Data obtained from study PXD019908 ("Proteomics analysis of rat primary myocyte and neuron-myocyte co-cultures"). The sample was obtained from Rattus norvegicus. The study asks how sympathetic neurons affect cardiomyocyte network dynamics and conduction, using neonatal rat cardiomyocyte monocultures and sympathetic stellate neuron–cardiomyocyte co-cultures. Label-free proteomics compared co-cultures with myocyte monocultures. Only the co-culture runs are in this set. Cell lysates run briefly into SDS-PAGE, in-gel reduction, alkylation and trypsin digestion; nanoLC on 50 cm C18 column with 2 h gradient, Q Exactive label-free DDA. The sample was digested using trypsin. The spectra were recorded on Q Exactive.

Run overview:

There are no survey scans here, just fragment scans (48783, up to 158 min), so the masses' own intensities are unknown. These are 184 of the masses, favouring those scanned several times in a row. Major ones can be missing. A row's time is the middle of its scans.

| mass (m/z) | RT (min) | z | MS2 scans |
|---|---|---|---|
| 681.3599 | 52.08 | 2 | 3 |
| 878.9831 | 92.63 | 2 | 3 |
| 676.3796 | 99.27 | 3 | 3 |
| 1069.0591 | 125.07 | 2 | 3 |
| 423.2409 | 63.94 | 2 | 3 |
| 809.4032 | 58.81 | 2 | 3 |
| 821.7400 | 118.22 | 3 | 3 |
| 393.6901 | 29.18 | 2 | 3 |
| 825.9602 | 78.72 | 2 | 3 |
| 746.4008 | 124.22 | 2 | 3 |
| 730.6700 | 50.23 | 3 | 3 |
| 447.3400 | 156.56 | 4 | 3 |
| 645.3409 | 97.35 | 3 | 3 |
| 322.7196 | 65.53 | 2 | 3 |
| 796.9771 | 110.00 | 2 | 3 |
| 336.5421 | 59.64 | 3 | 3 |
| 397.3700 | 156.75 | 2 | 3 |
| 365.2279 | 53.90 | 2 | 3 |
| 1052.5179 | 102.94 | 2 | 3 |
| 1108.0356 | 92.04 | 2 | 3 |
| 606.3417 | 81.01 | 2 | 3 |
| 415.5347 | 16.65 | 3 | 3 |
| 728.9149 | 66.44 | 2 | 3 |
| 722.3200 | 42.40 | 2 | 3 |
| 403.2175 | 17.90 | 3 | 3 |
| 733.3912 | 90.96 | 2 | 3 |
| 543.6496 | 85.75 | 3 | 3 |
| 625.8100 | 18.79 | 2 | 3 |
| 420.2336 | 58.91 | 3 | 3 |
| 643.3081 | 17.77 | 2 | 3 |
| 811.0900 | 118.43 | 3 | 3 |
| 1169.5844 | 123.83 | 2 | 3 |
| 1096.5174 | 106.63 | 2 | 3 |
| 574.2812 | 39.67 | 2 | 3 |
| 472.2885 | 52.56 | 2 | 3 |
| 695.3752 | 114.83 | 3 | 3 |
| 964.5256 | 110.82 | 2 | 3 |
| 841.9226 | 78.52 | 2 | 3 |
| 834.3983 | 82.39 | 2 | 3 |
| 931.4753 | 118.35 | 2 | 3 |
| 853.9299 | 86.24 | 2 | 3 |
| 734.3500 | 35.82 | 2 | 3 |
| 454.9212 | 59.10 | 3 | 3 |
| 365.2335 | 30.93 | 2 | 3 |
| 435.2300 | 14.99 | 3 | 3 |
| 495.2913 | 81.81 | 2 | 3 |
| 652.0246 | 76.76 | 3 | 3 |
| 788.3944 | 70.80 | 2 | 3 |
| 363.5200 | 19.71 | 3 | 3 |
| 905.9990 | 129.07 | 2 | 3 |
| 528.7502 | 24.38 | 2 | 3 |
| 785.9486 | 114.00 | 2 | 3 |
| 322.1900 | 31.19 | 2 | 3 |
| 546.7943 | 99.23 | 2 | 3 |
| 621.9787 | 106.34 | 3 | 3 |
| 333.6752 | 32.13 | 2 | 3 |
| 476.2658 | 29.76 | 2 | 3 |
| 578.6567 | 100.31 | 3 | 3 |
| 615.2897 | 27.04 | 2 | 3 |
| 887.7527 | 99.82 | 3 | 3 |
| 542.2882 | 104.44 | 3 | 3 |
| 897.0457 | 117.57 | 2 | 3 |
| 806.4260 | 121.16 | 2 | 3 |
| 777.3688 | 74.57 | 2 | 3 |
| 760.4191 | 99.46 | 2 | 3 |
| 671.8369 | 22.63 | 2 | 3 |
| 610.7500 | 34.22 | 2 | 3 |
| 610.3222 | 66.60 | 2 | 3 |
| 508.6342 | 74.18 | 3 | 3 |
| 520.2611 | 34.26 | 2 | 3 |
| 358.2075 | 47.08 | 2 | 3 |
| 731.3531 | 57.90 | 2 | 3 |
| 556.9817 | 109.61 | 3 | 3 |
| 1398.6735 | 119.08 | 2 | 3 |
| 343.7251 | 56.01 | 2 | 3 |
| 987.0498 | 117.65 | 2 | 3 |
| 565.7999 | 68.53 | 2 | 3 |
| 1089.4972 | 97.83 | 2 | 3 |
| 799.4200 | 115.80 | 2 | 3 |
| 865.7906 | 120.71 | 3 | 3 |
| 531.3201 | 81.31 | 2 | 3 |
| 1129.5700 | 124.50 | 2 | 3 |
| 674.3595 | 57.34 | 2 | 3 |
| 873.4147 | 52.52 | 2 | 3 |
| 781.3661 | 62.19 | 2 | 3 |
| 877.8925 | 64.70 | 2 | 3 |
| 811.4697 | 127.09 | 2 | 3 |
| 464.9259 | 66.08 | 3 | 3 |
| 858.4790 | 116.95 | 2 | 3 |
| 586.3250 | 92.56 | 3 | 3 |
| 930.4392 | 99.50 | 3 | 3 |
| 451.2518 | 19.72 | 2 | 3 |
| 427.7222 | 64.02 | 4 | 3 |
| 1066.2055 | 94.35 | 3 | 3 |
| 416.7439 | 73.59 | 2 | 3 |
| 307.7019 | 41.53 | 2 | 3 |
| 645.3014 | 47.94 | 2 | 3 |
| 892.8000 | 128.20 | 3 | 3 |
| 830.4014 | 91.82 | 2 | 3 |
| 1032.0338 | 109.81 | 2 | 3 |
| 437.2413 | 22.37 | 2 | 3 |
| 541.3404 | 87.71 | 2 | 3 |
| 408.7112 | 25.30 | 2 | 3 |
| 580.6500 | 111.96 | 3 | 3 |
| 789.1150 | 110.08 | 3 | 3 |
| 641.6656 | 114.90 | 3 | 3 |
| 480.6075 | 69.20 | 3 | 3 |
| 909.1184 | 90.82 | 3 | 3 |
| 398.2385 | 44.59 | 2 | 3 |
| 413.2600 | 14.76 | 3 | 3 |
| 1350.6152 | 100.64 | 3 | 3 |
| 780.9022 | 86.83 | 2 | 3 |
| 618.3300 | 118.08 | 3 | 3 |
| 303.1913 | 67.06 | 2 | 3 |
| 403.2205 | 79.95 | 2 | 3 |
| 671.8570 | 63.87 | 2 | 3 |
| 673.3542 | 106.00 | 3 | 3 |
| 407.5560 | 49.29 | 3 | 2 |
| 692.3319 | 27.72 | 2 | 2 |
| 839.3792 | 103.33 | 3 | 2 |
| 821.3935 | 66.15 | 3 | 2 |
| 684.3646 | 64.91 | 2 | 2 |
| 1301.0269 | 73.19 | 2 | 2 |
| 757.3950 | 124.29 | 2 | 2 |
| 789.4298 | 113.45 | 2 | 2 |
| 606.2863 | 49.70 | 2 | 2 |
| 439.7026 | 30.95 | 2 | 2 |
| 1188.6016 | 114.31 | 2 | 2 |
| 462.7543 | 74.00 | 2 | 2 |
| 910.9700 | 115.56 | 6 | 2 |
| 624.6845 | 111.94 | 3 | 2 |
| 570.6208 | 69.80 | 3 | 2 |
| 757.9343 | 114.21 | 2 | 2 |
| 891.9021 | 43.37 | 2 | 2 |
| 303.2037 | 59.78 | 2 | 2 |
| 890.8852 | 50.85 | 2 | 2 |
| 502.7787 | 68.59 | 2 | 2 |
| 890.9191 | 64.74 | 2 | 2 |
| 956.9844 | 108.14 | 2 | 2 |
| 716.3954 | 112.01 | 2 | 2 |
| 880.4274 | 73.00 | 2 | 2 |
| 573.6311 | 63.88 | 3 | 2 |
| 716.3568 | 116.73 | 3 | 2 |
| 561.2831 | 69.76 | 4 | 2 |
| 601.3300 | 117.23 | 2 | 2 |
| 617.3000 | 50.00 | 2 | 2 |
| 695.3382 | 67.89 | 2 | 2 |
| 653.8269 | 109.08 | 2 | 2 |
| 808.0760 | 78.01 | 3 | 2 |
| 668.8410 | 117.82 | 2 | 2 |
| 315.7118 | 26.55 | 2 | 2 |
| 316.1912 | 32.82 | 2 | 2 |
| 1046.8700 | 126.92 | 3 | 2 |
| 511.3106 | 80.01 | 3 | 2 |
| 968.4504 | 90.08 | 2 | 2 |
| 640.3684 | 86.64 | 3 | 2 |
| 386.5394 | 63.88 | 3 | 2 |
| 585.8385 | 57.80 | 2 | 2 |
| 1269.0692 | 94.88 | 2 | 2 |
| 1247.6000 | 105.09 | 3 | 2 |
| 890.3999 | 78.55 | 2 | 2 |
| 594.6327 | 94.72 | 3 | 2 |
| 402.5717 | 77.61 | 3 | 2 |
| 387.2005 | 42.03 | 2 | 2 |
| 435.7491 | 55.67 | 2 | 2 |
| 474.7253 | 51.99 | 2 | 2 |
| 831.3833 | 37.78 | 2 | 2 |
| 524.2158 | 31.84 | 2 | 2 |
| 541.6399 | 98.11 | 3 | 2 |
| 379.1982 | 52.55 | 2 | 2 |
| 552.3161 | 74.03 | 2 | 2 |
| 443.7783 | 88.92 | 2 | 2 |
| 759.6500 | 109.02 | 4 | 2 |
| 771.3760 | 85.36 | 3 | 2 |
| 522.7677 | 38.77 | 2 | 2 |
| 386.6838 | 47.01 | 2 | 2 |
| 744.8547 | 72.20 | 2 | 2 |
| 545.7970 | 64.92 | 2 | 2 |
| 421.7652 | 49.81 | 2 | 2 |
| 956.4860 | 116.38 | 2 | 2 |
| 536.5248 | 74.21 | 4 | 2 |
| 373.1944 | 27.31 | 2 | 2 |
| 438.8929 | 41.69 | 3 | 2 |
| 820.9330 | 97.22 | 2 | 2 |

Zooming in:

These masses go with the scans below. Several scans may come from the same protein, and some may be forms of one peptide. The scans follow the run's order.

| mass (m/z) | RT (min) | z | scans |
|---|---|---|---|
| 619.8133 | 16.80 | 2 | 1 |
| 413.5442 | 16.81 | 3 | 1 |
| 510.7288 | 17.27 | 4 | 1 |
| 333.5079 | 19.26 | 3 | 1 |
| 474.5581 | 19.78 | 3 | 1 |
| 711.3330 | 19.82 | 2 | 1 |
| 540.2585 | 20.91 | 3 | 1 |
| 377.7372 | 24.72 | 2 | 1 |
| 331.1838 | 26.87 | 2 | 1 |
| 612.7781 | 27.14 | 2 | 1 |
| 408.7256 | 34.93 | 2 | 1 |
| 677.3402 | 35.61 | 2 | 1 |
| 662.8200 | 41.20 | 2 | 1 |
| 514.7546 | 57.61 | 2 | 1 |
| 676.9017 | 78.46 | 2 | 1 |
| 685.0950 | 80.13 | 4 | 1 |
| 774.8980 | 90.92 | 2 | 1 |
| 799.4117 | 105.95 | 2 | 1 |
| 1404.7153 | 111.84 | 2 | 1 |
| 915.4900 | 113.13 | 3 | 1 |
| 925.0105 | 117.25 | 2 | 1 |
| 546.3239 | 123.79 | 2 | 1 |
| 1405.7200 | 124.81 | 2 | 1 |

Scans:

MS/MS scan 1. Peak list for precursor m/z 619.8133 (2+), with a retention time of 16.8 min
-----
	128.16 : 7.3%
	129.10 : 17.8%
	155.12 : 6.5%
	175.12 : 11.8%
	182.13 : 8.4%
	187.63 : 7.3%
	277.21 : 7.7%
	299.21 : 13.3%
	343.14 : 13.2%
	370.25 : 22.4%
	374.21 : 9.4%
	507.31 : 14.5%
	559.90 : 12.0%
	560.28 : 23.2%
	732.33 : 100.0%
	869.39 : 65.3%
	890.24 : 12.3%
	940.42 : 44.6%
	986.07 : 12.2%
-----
First choice: KAVAHGDGEAQR (confident, 99%)
Annotation:
y1	175.12
b2-H2O	182.13
b3	299.21
b4	370.25
y3	374.21
b5	507.31
y5	560.28
y7	732.33
y8	869.39
y9	940.42

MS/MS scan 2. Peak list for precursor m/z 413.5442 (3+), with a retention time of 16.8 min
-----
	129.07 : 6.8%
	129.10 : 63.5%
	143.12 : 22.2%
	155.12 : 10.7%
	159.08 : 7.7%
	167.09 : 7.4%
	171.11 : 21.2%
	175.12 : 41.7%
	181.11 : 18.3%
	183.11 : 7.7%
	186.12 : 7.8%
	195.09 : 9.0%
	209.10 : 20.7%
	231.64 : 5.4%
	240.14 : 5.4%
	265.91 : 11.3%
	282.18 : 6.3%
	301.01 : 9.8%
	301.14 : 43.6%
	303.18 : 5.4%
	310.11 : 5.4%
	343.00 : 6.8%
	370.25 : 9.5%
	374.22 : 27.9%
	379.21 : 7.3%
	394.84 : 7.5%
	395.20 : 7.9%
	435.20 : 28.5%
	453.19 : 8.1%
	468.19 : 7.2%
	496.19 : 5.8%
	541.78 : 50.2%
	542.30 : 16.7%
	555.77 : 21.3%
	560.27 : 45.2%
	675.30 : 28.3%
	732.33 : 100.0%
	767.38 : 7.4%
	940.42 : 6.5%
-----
The same neutral mass as scan 1, at another charge and at about the same time. Recurring here: that scan's b4, y1, y3, y5, y7 and y9.
First choice: KAVAHGDGEAQR (confident, 99%)
Annotation:
AV-CO internal	143.12
HG-CO internal	167.09
AV internal	171.11
y1	175.12
b2-NH3	183.11
HG internal	195.09
AH internal	209.10
b3-NH3	282.18
y2	303.18
HGD internal	310.11
b4	370.25
y3	374.22
y8 2+	435.20
y11 2+	555.77
y5	560.27
y6	675.30
y7	732.33
y9	940.42

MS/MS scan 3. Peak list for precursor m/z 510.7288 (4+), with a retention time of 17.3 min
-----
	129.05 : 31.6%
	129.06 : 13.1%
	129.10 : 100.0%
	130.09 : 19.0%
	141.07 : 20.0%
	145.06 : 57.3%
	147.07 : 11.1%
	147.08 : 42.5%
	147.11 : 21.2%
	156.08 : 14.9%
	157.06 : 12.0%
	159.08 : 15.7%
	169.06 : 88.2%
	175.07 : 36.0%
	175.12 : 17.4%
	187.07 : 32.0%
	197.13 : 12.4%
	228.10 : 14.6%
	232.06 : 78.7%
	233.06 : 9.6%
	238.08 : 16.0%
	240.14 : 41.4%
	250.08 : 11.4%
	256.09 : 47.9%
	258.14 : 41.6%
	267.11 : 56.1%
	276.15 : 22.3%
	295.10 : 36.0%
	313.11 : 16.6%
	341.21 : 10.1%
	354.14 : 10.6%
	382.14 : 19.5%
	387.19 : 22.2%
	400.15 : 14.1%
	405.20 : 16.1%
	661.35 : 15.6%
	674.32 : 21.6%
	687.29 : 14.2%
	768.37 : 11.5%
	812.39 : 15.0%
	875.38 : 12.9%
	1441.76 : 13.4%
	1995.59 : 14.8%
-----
First choice: EGSGSSSTGEQKEDQKEEK (probable, 90%)
Annotation:
y1-H2O	129.10
y1-NH3	130.09
y1	147.11
a2	159.08
b2-H2O	169.06
b2	187.07
b3-H2O	256.09
y2-H2O	258.14
y2	276.15
b4-H2O	313.11
y3-H2O	387.19
b5-H2O	400.15
y3	405.20
y5	661.35
y11 2+	674.32
y13 2+	768.37
y16-NH3 2+	875.38

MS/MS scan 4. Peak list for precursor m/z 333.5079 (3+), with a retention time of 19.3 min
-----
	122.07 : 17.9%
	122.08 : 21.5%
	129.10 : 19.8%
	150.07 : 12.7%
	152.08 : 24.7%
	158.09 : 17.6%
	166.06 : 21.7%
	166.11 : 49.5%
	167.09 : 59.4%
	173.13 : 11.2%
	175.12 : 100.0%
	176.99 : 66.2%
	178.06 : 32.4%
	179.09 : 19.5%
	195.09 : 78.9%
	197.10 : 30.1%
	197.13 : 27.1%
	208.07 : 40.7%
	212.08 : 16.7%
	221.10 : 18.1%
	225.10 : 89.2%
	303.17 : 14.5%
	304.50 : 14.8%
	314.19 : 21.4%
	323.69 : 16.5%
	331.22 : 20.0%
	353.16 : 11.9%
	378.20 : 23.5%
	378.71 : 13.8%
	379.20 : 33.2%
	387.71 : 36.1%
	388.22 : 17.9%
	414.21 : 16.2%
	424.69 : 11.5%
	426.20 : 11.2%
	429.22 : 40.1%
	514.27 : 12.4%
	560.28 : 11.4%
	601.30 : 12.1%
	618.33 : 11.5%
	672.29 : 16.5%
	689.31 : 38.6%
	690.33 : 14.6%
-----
First choice: SHQSLDRR (confident, 98%)
Annotation:
y1-NH3	158.09
y2 2+	166.11
y1	175.12
a2	197.10
b2	225.10
y7 3+	304.50
y2-NH3	314.19
y5 2+	323.69
y2	331.22
b3	353.16
y6-H2O 2+	378.71
y6-NH3 2+	379.20
y6 2+	387.71
y3-NH3	429.22

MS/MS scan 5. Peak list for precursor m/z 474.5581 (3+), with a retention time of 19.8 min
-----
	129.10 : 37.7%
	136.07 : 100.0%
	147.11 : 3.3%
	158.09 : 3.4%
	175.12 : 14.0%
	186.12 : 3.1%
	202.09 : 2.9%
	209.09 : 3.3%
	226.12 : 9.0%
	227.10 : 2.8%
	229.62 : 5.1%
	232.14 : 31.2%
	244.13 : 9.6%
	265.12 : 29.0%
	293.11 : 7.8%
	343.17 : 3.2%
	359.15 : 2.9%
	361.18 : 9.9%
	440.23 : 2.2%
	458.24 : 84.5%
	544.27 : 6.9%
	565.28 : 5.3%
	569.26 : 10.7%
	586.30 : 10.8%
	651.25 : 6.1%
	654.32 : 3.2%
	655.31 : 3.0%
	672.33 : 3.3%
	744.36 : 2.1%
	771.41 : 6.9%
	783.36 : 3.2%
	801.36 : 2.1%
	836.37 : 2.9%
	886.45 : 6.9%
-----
First choice: YEDKDGKQPEGR (confident, 99%)
Annotation:
Imm-Y	136.07
y1-NH3	158.09
y1	175.12
GK internal	186.12
PE-H2O internal	209.09
QP internal	226.12
PE internal	227.10
y4 2+	229.62
y2	232.14
DK internal	244.13
a2	265.12
b2	293.11
y3-H2O	343.17
DKD internal	359.15
y3	361.18
y4-H2O	440.23
y4	458.24
y10 2+	565.28
y5-NH3	569.26
y5	586.30
b5	651.25
y7	771.41
b7	836.37
y8	886.45

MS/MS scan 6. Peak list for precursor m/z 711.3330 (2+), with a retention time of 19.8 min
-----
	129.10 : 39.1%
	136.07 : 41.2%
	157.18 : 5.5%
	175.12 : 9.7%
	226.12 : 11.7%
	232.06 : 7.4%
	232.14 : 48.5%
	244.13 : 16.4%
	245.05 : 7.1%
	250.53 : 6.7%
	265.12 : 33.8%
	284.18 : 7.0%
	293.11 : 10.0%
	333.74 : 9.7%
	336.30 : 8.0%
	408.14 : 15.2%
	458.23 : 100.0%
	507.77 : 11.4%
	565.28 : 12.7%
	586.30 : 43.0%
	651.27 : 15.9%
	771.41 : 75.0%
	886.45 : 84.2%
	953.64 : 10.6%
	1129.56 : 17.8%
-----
The same neutral mass as scan 5, in a different charge state and at about the same time. Recurring here: scan 5's b5, y1, y2, y4, y5, y7, y8 and y10 2+.
First choice: YEDKDGKQPEGR (confident, 99%)
Annotation:
Imm-Y	136.07
y1	175.12
QP internal	226.12
y2	232.14
DK internal	244.13
a2	265.12
b2	293.11
b3	408.14
y4	458.23
y9 2+	507.77
y10 2+	565.28
y5	586.30
b5	651.27
y7	771.41
y8	886.45
y10	1129.56

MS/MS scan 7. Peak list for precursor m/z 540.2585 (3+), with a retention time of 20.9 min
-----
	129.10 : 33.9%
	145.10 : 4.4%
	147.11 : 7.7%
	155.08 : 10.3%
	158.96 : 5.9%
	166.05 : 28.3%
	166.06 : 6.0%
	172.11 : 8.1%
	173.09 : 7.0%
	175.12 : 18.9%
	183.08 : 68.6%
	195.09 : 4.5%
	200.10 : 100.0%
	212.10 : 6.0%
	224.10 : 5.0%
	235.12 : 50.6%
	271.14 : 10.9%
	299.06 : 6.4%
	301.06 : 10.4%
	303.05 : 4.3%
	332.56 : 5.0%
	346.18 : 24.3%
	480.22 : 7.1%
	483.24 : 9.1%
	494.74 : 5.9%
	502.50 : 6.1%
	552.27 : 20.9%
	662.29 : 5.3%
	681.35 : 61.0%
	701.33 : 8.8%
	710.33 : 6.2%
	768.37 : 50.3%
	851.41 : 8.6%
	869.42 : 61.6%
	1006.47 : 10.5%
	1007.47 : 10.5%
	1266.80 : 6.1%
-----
First choice: AQATGSPHTSPTHGGGR (confident, 99%)
Annotation:
AT-CO internal	145.10
AT-H2O internal	155.08
a2	172.11
AT internal	173.09
y1	175.12
b2-NH3	183.08
HG internal	195.09
b2	200.10
PH internal	235.12
b3	271.14
y4	346.18
y5	483.24
y10-H2O 2+	494.74
y11 2+	552.27
y7	681.35
y15-H2O 2+	701.33
y15 2+	710.33
y8	768.37
b9	851.41
y9	869.42
y10	1006.47
y10 iso1	1007.47

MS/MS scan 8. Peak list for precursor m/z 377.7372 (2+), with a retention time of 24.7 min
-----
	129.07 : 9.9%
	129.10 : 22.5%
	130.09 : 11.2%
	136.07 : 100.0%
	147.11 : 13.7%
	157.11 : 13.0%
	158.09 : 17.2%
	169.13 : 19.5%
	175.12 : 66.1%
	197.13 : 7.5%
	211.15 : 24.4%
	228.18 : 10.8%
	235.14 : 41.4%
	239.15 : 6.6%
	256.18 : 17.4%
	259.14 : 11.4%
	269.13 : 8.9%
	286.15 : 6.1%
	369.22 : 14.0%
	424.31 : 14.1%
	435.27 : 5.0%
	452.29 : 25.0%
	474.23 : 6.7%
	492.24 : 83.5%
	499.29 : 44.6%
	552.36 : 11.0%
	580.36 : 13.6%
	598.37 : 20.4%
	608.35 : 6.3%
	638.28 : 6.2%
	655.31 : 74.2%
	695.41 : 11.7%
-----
First choice: RVGLGPR (probable, 90%)
Annotation:
y1-H2O	157.11
y1-NH3	158.09
y1	175.12
a2	228.18
b2-NH3	239.15
b2	256.18
prec-NH3 2+	369.22
y5	499.29
b6	580.36
y6	598.37

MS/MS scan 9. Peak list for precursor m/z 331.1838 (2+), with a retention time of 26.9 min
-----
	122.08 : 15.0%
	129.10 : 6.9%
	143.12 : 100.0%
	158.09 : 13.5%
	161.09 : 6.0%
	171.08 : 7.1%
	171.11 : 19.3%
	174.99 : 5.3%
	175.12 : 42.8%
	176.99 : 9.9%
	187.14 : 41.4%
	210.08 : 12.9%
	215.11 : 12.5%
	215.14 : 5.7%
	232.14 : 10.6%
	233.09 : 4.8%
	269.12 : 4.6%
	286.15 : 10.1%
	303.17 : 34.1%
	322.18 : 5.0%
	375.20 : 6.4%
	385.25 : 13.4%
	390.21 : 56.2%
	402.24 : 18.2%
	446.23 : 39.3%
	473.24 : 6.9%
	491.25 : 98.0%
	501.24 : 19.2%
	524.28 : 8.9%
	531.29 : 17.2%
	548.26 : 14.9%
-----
First choice: GLTSAGR (confident, 99%)
Annotation:
a2	143.12
y1-NH3	158.09
b2	171.11
y1	175.12
LT-CO internal	187.14
y2-NH3	215.11
LT internal	215.14
y2	232.14
y3-NH3	286.15
y3	303.17
prec-H2O 2+	322.18
y4	390.21
y5-H2O	473.24
y5	491.25

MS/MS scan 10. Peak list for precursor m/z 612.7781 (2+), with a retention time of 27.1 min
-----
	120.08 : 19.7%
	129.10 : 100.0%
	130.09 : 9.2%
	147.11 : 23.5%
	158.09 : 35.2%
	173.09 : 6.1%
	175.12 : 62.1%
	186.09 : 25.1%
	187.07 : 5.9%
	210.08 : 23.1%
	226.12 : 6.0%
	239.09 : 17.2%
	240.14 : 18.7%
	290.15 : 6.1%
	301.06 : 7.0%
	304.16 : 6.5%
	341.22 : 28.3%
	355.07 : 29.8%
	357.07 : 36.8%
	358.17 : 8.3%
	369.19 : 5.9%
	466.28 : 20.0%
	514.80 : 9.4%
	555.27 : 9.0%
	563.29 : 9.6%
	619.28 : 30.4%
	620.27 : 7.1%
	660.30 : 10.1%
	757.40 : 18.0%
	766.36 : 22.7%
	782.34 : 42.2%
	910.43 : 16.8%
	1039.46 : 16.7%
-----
First choice: NAEKYAEEDR (confident, 99%)
Annotation:
a2	158.09
y1	175.12
b2	186.09
y2	290.15
y5	619.28
b6-NH3	660.30
y6	782.34
y7	910.43
y8	1039.46

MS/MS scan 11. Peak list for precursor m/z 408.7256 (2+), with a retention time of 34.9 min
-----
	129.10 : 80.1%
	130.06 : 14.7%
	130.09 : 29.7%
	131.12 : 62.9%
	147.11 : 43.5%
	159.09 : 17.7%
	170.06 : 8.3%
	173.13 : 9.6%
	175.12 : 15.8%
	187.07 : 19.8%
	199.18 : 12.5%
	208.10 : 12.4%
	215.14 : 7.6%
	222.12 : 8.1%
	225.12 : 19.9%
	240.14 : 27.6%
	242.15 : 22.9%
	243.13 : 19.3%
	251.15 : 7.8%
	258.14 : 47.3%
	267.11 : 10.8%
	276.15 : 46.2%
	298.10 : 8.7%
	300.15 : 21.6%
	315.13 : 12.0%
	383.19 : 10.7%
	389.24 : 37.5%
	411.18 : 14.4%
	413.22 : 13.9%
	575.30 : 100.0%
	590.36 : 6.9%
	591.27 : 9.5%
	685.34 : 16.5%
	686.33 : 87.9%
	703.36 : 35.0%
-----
First choice: LQGELEK (confident, 98%)
Annotation:
y1-H2O	129.10
y1-NH3	130.09
y1	147.11
GE internal	187.07
EL-CO internal	215.14
b2-NH3	225.12
b2	242.15
EL internal	243.13
y2-H2O	258.14
y2	276.15
GEL internal	300.15
QGE internal	315.13
y3	389.24
b4-NH3	411.18
y5	575.30
y6-H2O	685.34
y6-NH3	686.33
y6	703.36

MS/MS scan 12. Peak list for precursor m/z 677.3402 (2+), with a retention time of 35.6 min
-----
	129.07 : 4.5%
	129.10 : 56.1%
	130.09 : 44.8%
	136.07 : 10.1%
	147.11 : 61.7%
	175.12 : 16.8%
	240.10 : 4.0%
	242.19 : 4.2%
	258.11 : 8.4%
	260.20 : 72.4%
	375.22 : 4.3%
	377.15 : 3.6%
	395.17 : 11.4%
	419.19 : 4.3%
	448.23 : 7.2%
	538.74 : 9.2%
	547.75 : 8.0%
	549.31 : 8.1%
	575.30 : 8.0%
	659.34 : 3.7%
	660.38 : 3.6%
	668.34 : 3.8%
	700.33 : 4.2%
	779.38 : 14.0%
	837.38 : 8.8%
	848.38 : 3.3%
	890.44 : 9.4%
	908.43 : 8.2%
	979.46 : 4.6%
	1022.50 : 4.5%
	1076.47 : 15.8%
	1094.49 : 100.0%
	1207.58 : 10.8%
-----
First choice: EQHLRDEADLK (confident, 98%)
Annotation:
y1-H2O	129.10
y1-NH3	130.09
y1	147.11
b2-H2O	240.10
y2-H2O	242.19
b2	258.11
y2	260.20
y3	375.22
b3-H2O	377.15
b3	395.17
b9-H2O 2+	538.74
b9 2+	547.75
y5	575.30
prec-H2O 2+	668.34
b6	779.38
b7	908.43
b8	979.46
b9-H2O	1076.47
b9	1094.49
b10	1207.58

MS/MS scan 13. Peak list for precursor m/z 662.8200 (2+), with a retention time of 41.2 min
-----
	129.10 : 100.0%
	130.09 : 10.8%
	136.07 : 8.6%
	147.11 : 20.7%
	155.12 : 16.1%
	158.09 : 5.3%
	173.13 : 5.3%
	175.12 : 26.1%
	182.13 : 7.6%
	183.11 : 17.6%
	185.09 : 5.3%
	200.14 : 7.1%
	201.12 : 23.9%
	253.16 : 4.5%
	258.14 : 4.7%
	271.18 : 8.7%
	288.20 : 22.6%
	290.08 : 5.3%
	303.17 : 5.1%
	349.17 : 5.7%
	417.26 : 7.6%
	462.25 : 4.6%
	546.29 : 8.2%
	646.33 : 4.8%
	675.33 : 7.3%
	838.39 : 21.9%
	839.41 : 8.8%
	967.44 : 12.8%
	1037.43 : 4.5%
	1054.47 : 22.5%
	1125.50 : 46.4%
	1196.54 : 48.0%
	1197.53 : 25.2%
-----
First choice: KAASEYEEEIR (confident, 99%)
Annotation:
Imm-Y	136.07
y1-NH3	158.09
y1	175.12
b2-H2O	182.13
b2-NH3	183.11
b2	200.14
b3-H2O	253.16
b3	271.18
y2	288.20
y4	546.29
y5	675.33
y6	838.39
y7	967.44
b9	1037.43
y8	1054.47
y9	1125.50
y10	1196.54

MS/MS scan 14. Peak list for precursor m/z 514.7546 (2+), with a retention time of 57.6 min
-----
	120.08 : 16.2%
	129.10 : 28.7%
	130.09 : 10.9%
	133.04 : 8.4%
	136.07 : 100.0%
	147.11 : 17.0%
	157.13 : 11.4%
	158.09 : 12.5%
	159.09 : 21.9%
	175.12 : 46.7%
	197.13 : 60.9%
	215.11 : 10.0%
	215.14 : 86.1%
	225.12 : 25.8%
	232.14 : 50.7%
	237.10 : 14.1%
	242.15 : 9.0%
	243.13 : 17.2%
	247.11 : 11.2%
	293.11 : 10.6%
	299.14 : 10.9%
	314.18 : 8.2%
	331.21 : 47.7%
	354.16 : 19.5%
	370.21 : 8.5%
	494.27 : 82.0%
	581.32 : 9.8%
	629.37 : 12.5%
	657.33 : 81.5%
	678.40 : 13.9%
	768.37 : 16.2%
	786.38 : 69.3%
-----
First choice: ELEYYVGR (confident, 99%)
Annotation:
Imm-Y	136.07
y1-NH3	158.09
y1	175.12
y2-NH3	215.11
a2	215.14
b2-H2O	225.12
y2	232.14
b2	243.13
EY internal	293.11
y3-NH3	314.18
y3	331.21
b3-H2O	354.16
y4	494.27
y5	657.33
y6	786.38

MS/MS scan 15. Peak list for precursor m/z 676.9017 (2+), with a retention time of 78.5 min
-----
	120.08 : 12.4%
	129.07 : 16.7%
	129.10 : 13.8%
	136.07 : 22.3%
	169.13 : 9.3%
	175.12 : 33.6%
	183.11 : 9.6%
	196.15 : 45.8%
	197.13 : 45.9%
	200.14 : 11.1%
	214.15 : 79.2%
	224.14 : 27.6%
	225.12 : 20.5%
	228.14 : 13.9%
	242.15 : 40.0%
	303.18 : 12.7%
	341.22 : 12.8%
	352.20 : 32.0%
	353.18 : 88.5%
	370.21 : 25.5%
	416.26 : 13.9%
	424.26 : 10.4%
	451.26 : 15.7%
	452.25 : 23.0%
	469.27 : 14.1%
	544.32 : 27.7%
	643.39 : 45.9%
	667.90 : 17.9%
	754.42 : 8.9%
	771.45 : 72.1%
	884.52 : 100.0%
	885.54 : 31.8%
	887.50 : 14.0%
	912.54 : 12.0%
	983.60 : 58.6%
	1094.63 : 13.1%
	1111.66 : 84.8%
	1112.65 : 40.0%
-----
First choice: QIQVLQVQLQR (confident, 99%)
Annotation:
y1	175.12
QV-CO internal	200.14
a2	214.15
b2-H2O	224.14
b2-NH3	225.12
QV internal	228.14
b2	242.15
y2	303.18
IQV internal	341.22
b3-H2O	352.20
b3-NH3	353.18
b3	370.21
y3	416.26
b4-H2O	451.26
b4-NH3	452.25
b4	469.27
y4	544.32
y5	643.39
prec-H2O 2+	667.90
y6-NH3	754.42
y6	771.45
y7	884.52
y8	983.60
y9-NH3	1094.63
y9	1111.66

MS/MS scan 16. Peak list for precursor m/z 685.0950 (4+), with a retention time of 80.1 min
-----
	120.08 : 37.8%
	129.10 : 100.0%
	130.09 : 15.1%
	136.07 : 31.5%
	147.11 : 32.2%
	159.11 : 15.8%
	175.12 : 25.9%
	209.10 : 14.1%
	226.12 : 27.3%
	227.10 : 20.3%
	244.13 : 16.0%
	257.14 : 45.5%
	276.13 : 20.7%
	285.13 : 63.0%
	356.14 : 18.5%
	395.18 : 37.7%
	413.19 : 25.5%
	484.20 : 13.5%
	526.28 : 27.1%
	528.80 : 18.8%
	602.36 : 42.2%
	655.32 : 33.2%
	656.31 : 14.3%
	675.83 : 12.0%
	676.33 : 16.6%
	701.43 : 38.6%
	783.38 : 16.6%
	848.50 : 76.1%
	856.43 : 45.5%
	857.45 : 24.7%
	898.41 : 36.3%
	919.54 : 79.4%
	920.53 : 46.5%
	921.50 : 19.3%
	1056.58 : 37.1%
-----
First choice: HFQLEQDKPEEQTAHAFVNVLTR (confident, 99%)
Annotation:
Imm-F	120.08
y1	175.12
AH internal	209.10
PE internal	227.10
DK internal	244.13
a2	257.14
FQ internal	276.13
b2	285.13
b3-H2O	395.18
b3	413.19
b4	526.28
y9 2+	528.80
y5	602.36
b5	655.32
y6	701.43
b6	783.38
y7	848.50
y15 2+	856.43
b7	898.41
y8	919.54
y9	1056.58

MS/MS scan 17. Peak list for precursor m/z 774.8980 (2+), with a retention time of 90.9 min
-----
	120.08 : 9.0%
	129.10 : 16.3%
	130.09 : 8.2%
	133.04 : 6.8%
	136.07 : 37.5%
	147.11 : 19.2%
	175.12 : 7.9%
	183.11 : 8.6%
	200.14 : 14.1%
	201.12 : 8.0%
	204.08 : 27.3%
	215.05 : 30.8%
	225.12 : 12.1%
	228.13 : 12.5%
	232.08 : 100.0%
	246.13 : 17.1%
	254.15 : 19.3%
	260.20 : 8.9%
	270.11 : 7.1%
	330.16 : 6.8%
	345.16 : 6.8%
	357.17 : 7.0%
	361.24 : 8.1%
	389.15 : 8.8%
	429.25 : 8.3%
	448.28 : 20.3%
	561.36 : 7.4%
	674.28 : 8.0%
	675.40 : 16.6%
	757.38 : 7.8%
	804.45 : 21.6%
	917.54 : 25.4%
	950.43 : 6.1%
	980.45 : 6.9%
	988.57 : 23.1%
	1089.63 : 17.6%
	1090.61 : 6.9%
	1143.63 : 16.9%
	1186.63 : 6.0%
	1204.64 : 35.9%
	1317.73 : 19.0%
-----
First choice: AC(+57.02)IDTALENLSTLK (confident, 99%)
Annotation:
y1-H2O	129.10
y1-NH3	130.09
Imm-C(cam)	133.04
y1	147.11
LS-H2O internal	183.11
NL-CO internal	200.14
LS internal	201.12
a2	204.08
NL internal	228.13
b2	232.08
y2	260.20
IDT internal	330.16
b3	345.16
y3	361.24
C(+57.02)ID internal	389.15
y4	448.28
y5	561.36
y6	675.40
y7	804.45
y8	917.54
y9	988.57
y10	1089.63
y11-H2O	1186.63
y11	1204.64
y12	1317.73

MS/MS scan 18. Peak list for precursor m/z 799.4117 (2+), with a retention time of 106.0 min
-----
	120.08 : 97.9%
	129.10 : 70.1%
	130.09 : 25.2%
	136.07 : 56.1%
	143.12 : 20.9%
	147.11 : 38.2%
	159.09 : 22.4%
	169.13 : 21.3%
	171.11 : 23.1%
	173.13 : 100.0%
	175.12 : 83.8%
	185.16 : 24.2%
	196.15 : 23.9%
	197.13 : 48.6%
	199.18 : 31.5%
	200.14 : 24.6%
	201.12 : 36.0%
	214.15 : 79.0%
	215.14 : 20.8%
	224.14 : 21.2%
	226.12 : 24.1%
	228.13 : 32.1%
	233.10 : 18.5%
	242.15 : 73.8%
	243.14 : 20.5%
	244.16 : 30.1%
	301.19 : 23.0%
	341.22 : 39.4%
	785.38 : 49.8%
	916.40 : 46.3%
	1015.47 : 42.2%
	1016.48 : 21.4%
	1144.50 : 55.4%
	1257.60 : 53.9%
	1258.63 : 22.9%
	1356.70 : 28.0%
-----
First choice: QLVLEVMHNLMDR (confident, 99%)
Annotation:
y1	175.12
a2	214.15
b2-H2O	224.14
b2	242.15
b3	341.22
y6	785.38
y7	916.40
y8	1015.47
y9	1144.50
y10	1257.60
y11	1356.70

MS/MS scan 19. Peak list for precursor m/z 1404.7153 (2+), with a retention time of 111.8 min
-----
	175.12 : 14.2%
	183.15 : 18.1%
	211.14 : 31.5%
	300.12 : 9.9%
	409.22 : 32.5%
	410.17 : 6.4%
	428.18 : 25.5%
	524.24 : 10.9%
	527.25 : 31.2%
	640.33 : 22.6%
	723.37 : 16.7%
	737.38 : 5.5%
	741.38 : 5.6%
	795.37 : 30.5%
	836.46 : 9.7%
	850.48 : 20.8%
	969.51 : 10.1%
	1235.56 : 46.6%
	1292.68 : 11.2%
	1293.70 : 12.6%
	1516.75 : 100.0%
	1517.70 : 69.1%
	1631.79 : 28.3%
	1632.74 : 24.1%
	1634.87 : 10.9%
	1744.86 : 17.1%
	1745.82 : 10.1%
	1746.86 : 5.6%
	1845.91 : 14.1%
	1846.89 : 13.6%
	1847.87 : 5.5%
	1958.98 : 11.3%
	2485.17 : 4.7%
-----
First choice: LPIPDSQVLTIDPALPVEDAAEDYAR (probable, 90%)
Annotation:
y1	175.12
a2	183.15
b2	211.14
y3	409.22
PDSQ internal	428.18
y4	524.24
PDSQV internal	527.25
PDSQVL internal	640.33
y7	795.37
b8	850.48
y11	1235.56
y14	1516.75
y15	1631.79
y16	1744.86
y17	1845.91
y18	1958.98
y23	2485.17

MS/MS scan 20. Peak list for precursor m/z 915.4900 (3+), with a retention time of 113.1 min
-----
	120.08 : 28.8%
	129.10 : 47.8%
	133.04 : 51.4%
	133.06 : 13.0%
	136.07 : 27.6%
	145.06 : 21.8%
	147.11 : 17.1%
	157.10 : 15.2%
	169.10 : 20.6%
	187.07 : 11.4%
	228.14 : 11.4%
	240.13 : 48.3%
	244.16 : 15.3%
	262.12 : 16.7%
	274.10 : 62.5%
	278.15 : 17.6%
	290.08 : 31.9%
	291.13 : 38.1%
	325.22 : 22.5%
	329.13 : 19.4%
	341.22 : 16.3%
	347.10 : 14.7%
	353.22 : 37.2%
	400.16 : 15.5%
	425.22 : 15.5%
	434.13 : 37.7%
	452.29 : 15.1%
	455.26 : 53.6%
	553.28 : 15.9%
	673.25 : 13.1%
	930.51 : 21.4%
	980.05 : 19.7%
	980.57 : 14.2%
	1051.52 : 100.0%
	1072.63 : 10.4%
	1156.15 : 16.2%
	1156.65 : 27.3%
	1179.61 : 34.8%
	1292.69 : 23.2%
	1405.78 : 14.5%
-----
First choice: SGEC(+57.02)PAAIVGGINLLLKPNTSVQFMK (probable, 90%)
Annotation:
Imm-F	120.08
y1-H2O	129.10
Imm-C(cam)	133.04
b2	145.06
y1	147.11
VG internal	157.10
PA internal	169.10
GE internal	187.07
PAA internal	240.13
b3	274.10
y2	278.15
EC(+57.02) internal	290.08
C(+57.02)PA internal	329.13
GEC(+57.02) internal	347.10
PAAI internal	353.22
C(+57.02)PAA internal	400.16
y3	425.22
b4	434.13
PAAIV internal	452.29
y4	553.28
b7	673.25
y17 2+	930.51
y18 2+	980.05
y9	1051.52
y22 2+	1156.15
y22 2+ iso1	1156.65
y10	1179.61
y11	1292.69
y12	1405.78

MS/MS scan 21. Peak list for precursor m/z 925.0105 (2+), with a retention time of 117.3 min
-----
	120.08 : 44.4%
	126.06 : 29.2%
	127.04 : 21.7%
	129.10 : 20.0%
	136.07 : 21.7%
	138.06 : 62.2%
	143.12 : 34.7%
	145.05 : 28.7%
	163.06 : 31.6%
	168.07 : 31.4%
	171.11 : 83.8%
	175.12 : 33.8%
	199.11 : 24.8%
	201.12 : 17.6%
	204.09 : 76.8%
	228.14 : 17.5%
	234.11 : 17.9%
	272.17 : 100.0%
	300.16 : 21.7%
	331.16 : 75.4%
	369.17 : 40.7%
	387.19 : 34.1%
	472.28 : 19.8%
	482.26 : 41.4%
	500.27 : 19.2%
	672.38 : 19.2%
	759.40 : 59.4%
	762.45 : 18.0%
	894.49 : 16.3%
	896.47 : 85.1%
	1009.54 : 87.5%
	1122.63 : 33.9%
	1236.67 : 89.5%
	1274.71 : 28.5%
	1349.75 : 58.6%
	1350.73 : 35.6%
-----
First choice: GLESIINIIHSSLAEPR (confident, 99%)
Annotation:
a2	143.12
b2	171.11
y1	175.12
SI internal	201.12
IN internal	228.14
y2	272.17
b3	300.16
b4-H2O	369.17
b4	387.19
a5	472.28
b5-H2O	482.26
b5	500.27
y6	672.38
y7	759.40
y8	896.47
y9	1009.54
y10	1122.63
y11	1236.67
y12	1349.75

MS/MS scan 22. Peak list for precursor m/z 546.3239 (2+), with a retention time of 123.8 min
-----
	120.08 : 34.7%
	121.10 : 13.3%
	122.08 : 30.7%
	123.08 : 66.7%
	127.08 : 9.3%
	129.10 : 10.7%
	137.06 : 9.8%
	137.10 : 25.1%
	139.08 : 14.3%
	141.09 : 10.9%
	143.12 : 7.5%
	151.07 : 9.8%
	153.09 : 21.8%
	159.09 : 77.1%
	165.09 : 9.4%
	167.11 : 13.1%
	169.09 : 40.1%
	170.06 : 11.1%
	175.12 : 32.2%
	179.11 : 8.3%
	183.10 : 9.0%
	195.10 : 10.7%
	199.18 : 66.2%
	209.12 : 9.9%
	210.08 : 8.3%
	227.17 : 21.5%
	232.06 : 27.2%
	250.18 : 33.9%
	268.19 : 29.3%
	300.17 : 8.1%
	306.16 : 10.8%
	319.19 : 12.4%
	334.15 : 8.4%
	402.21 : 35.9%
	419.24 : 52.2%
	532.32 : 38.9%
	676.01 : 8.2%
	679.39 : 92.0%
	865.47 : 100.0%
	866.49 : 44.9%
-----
First choice: ILWFIPFR (confident, 99%)
Annotation:
Imm-F	120.08
Imm-W	159.09
y1	175.12
a2	199.18
b2	227.17
LW internal	300.17
WF-CO internal	306.16
WF internal	334.15
y3-NH3	402.21
y3	419.24
y4	532.32
y5	679.39
y6	865.47

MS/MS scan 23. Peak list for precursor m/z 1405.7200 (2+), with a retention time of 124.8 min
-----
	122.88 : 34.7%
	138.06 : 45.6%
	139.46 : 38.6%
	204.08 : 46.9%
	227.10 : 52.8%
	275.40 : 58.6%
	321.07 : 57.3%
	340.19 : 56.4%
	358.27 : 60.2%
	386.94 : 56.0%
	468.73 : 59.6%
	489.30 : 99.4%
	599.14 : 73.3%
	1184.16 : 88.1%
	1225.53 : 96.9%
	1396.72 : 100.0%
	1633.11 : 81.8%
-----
First choice: no peptide assigned

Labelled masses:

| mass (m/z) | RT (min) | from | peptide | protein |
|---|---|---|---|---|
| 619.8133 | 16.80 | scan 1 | KAVAHGDGEAQR | Fasn |
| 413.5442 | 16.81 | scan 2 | KAVAHGDGEAQR | Fasn |
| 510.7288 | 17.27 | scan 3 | EGSGSSSTGEQKEDQKEEK | Hspa9 |
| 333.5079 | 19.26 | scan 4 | SHQSLDRR | Fasn |
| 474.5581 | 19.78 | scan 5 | YEDKDGKQPEGR | Akr7a2 |
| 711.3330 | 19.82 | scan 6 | YEDKDGKQPEGR | Akr7a2 |
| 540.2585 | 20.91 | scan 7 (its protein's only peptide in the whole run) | AQATGSPHTSPTHGGGR | Dtnb (rests on one peptide) |
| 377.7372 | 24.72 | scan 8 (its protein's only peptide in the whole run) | RVGLGPR | Ddx54 (rests on one peptide) |
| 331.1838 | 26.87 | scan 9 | GLTSAGR | Rpl15 |
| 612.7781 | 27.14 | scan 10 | NAEKYAEEDR | Hspa9 |
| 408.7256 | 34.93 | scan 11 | LQGELEK | a variant or close relative of Slmap |
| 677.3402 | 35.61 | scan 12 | EQHLRDEADLK | Slmap |
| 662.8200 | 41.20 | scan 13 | KAASEYEEEIR | Slmap |
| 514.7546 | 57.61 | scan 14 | ELEYYVGR | Npc1 |
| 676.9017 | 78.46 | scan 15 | QIQVLQVQLQR | a variant or close relative of Slmap |
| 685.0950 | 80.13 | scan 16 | HFQLEQDKPEEQTAHAFVNVLTR | Fasn |
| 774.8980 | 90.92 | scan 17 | AC(+57.02)IDTALENLSTLK | Fasn |
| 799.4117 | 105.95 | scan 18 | QLVLEVMHNLMDR | Efr3a |
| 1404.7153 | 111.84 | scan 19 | LPIPDSQVLTIDPALPVEDAAEDYAR | Pgls |
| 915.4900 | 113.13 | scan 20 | SGEC(+57.02)PAAIVGGINLLLKPNTSVQFMK | Fasn |
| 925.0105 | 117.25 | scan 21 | GLESIINIIHSSLAEPR | Fasn |
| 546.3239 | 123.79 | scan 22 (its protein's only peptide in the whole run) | ILWFIPFR | Zdhhc21 (rests on one peptide) |
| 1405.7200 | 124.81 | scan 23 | unknown | - |

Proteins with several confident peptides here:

- Scans 1, 2, 4, 16, 17, 20 and 21: 6 peptides of Fatty acid synthase (Fasn, P12785). These scans cover residues 177-202, 1221-1234, 1509-1531, 2109-2120, 2401-2408 and 2483-2499 of its 2505 residues.
- Scans 3 and 10: 2 peptides of Stress-70 protein, mitochondrial (Hspa9, P48721). These scans cover residues 564-573 and 660-678 of its 679 residues.
- Scans 11, 12, 13 and 15: 4 peptides of Sarcolemmal membrane-associated protein (Slmap, P0C219) or of its close relatives.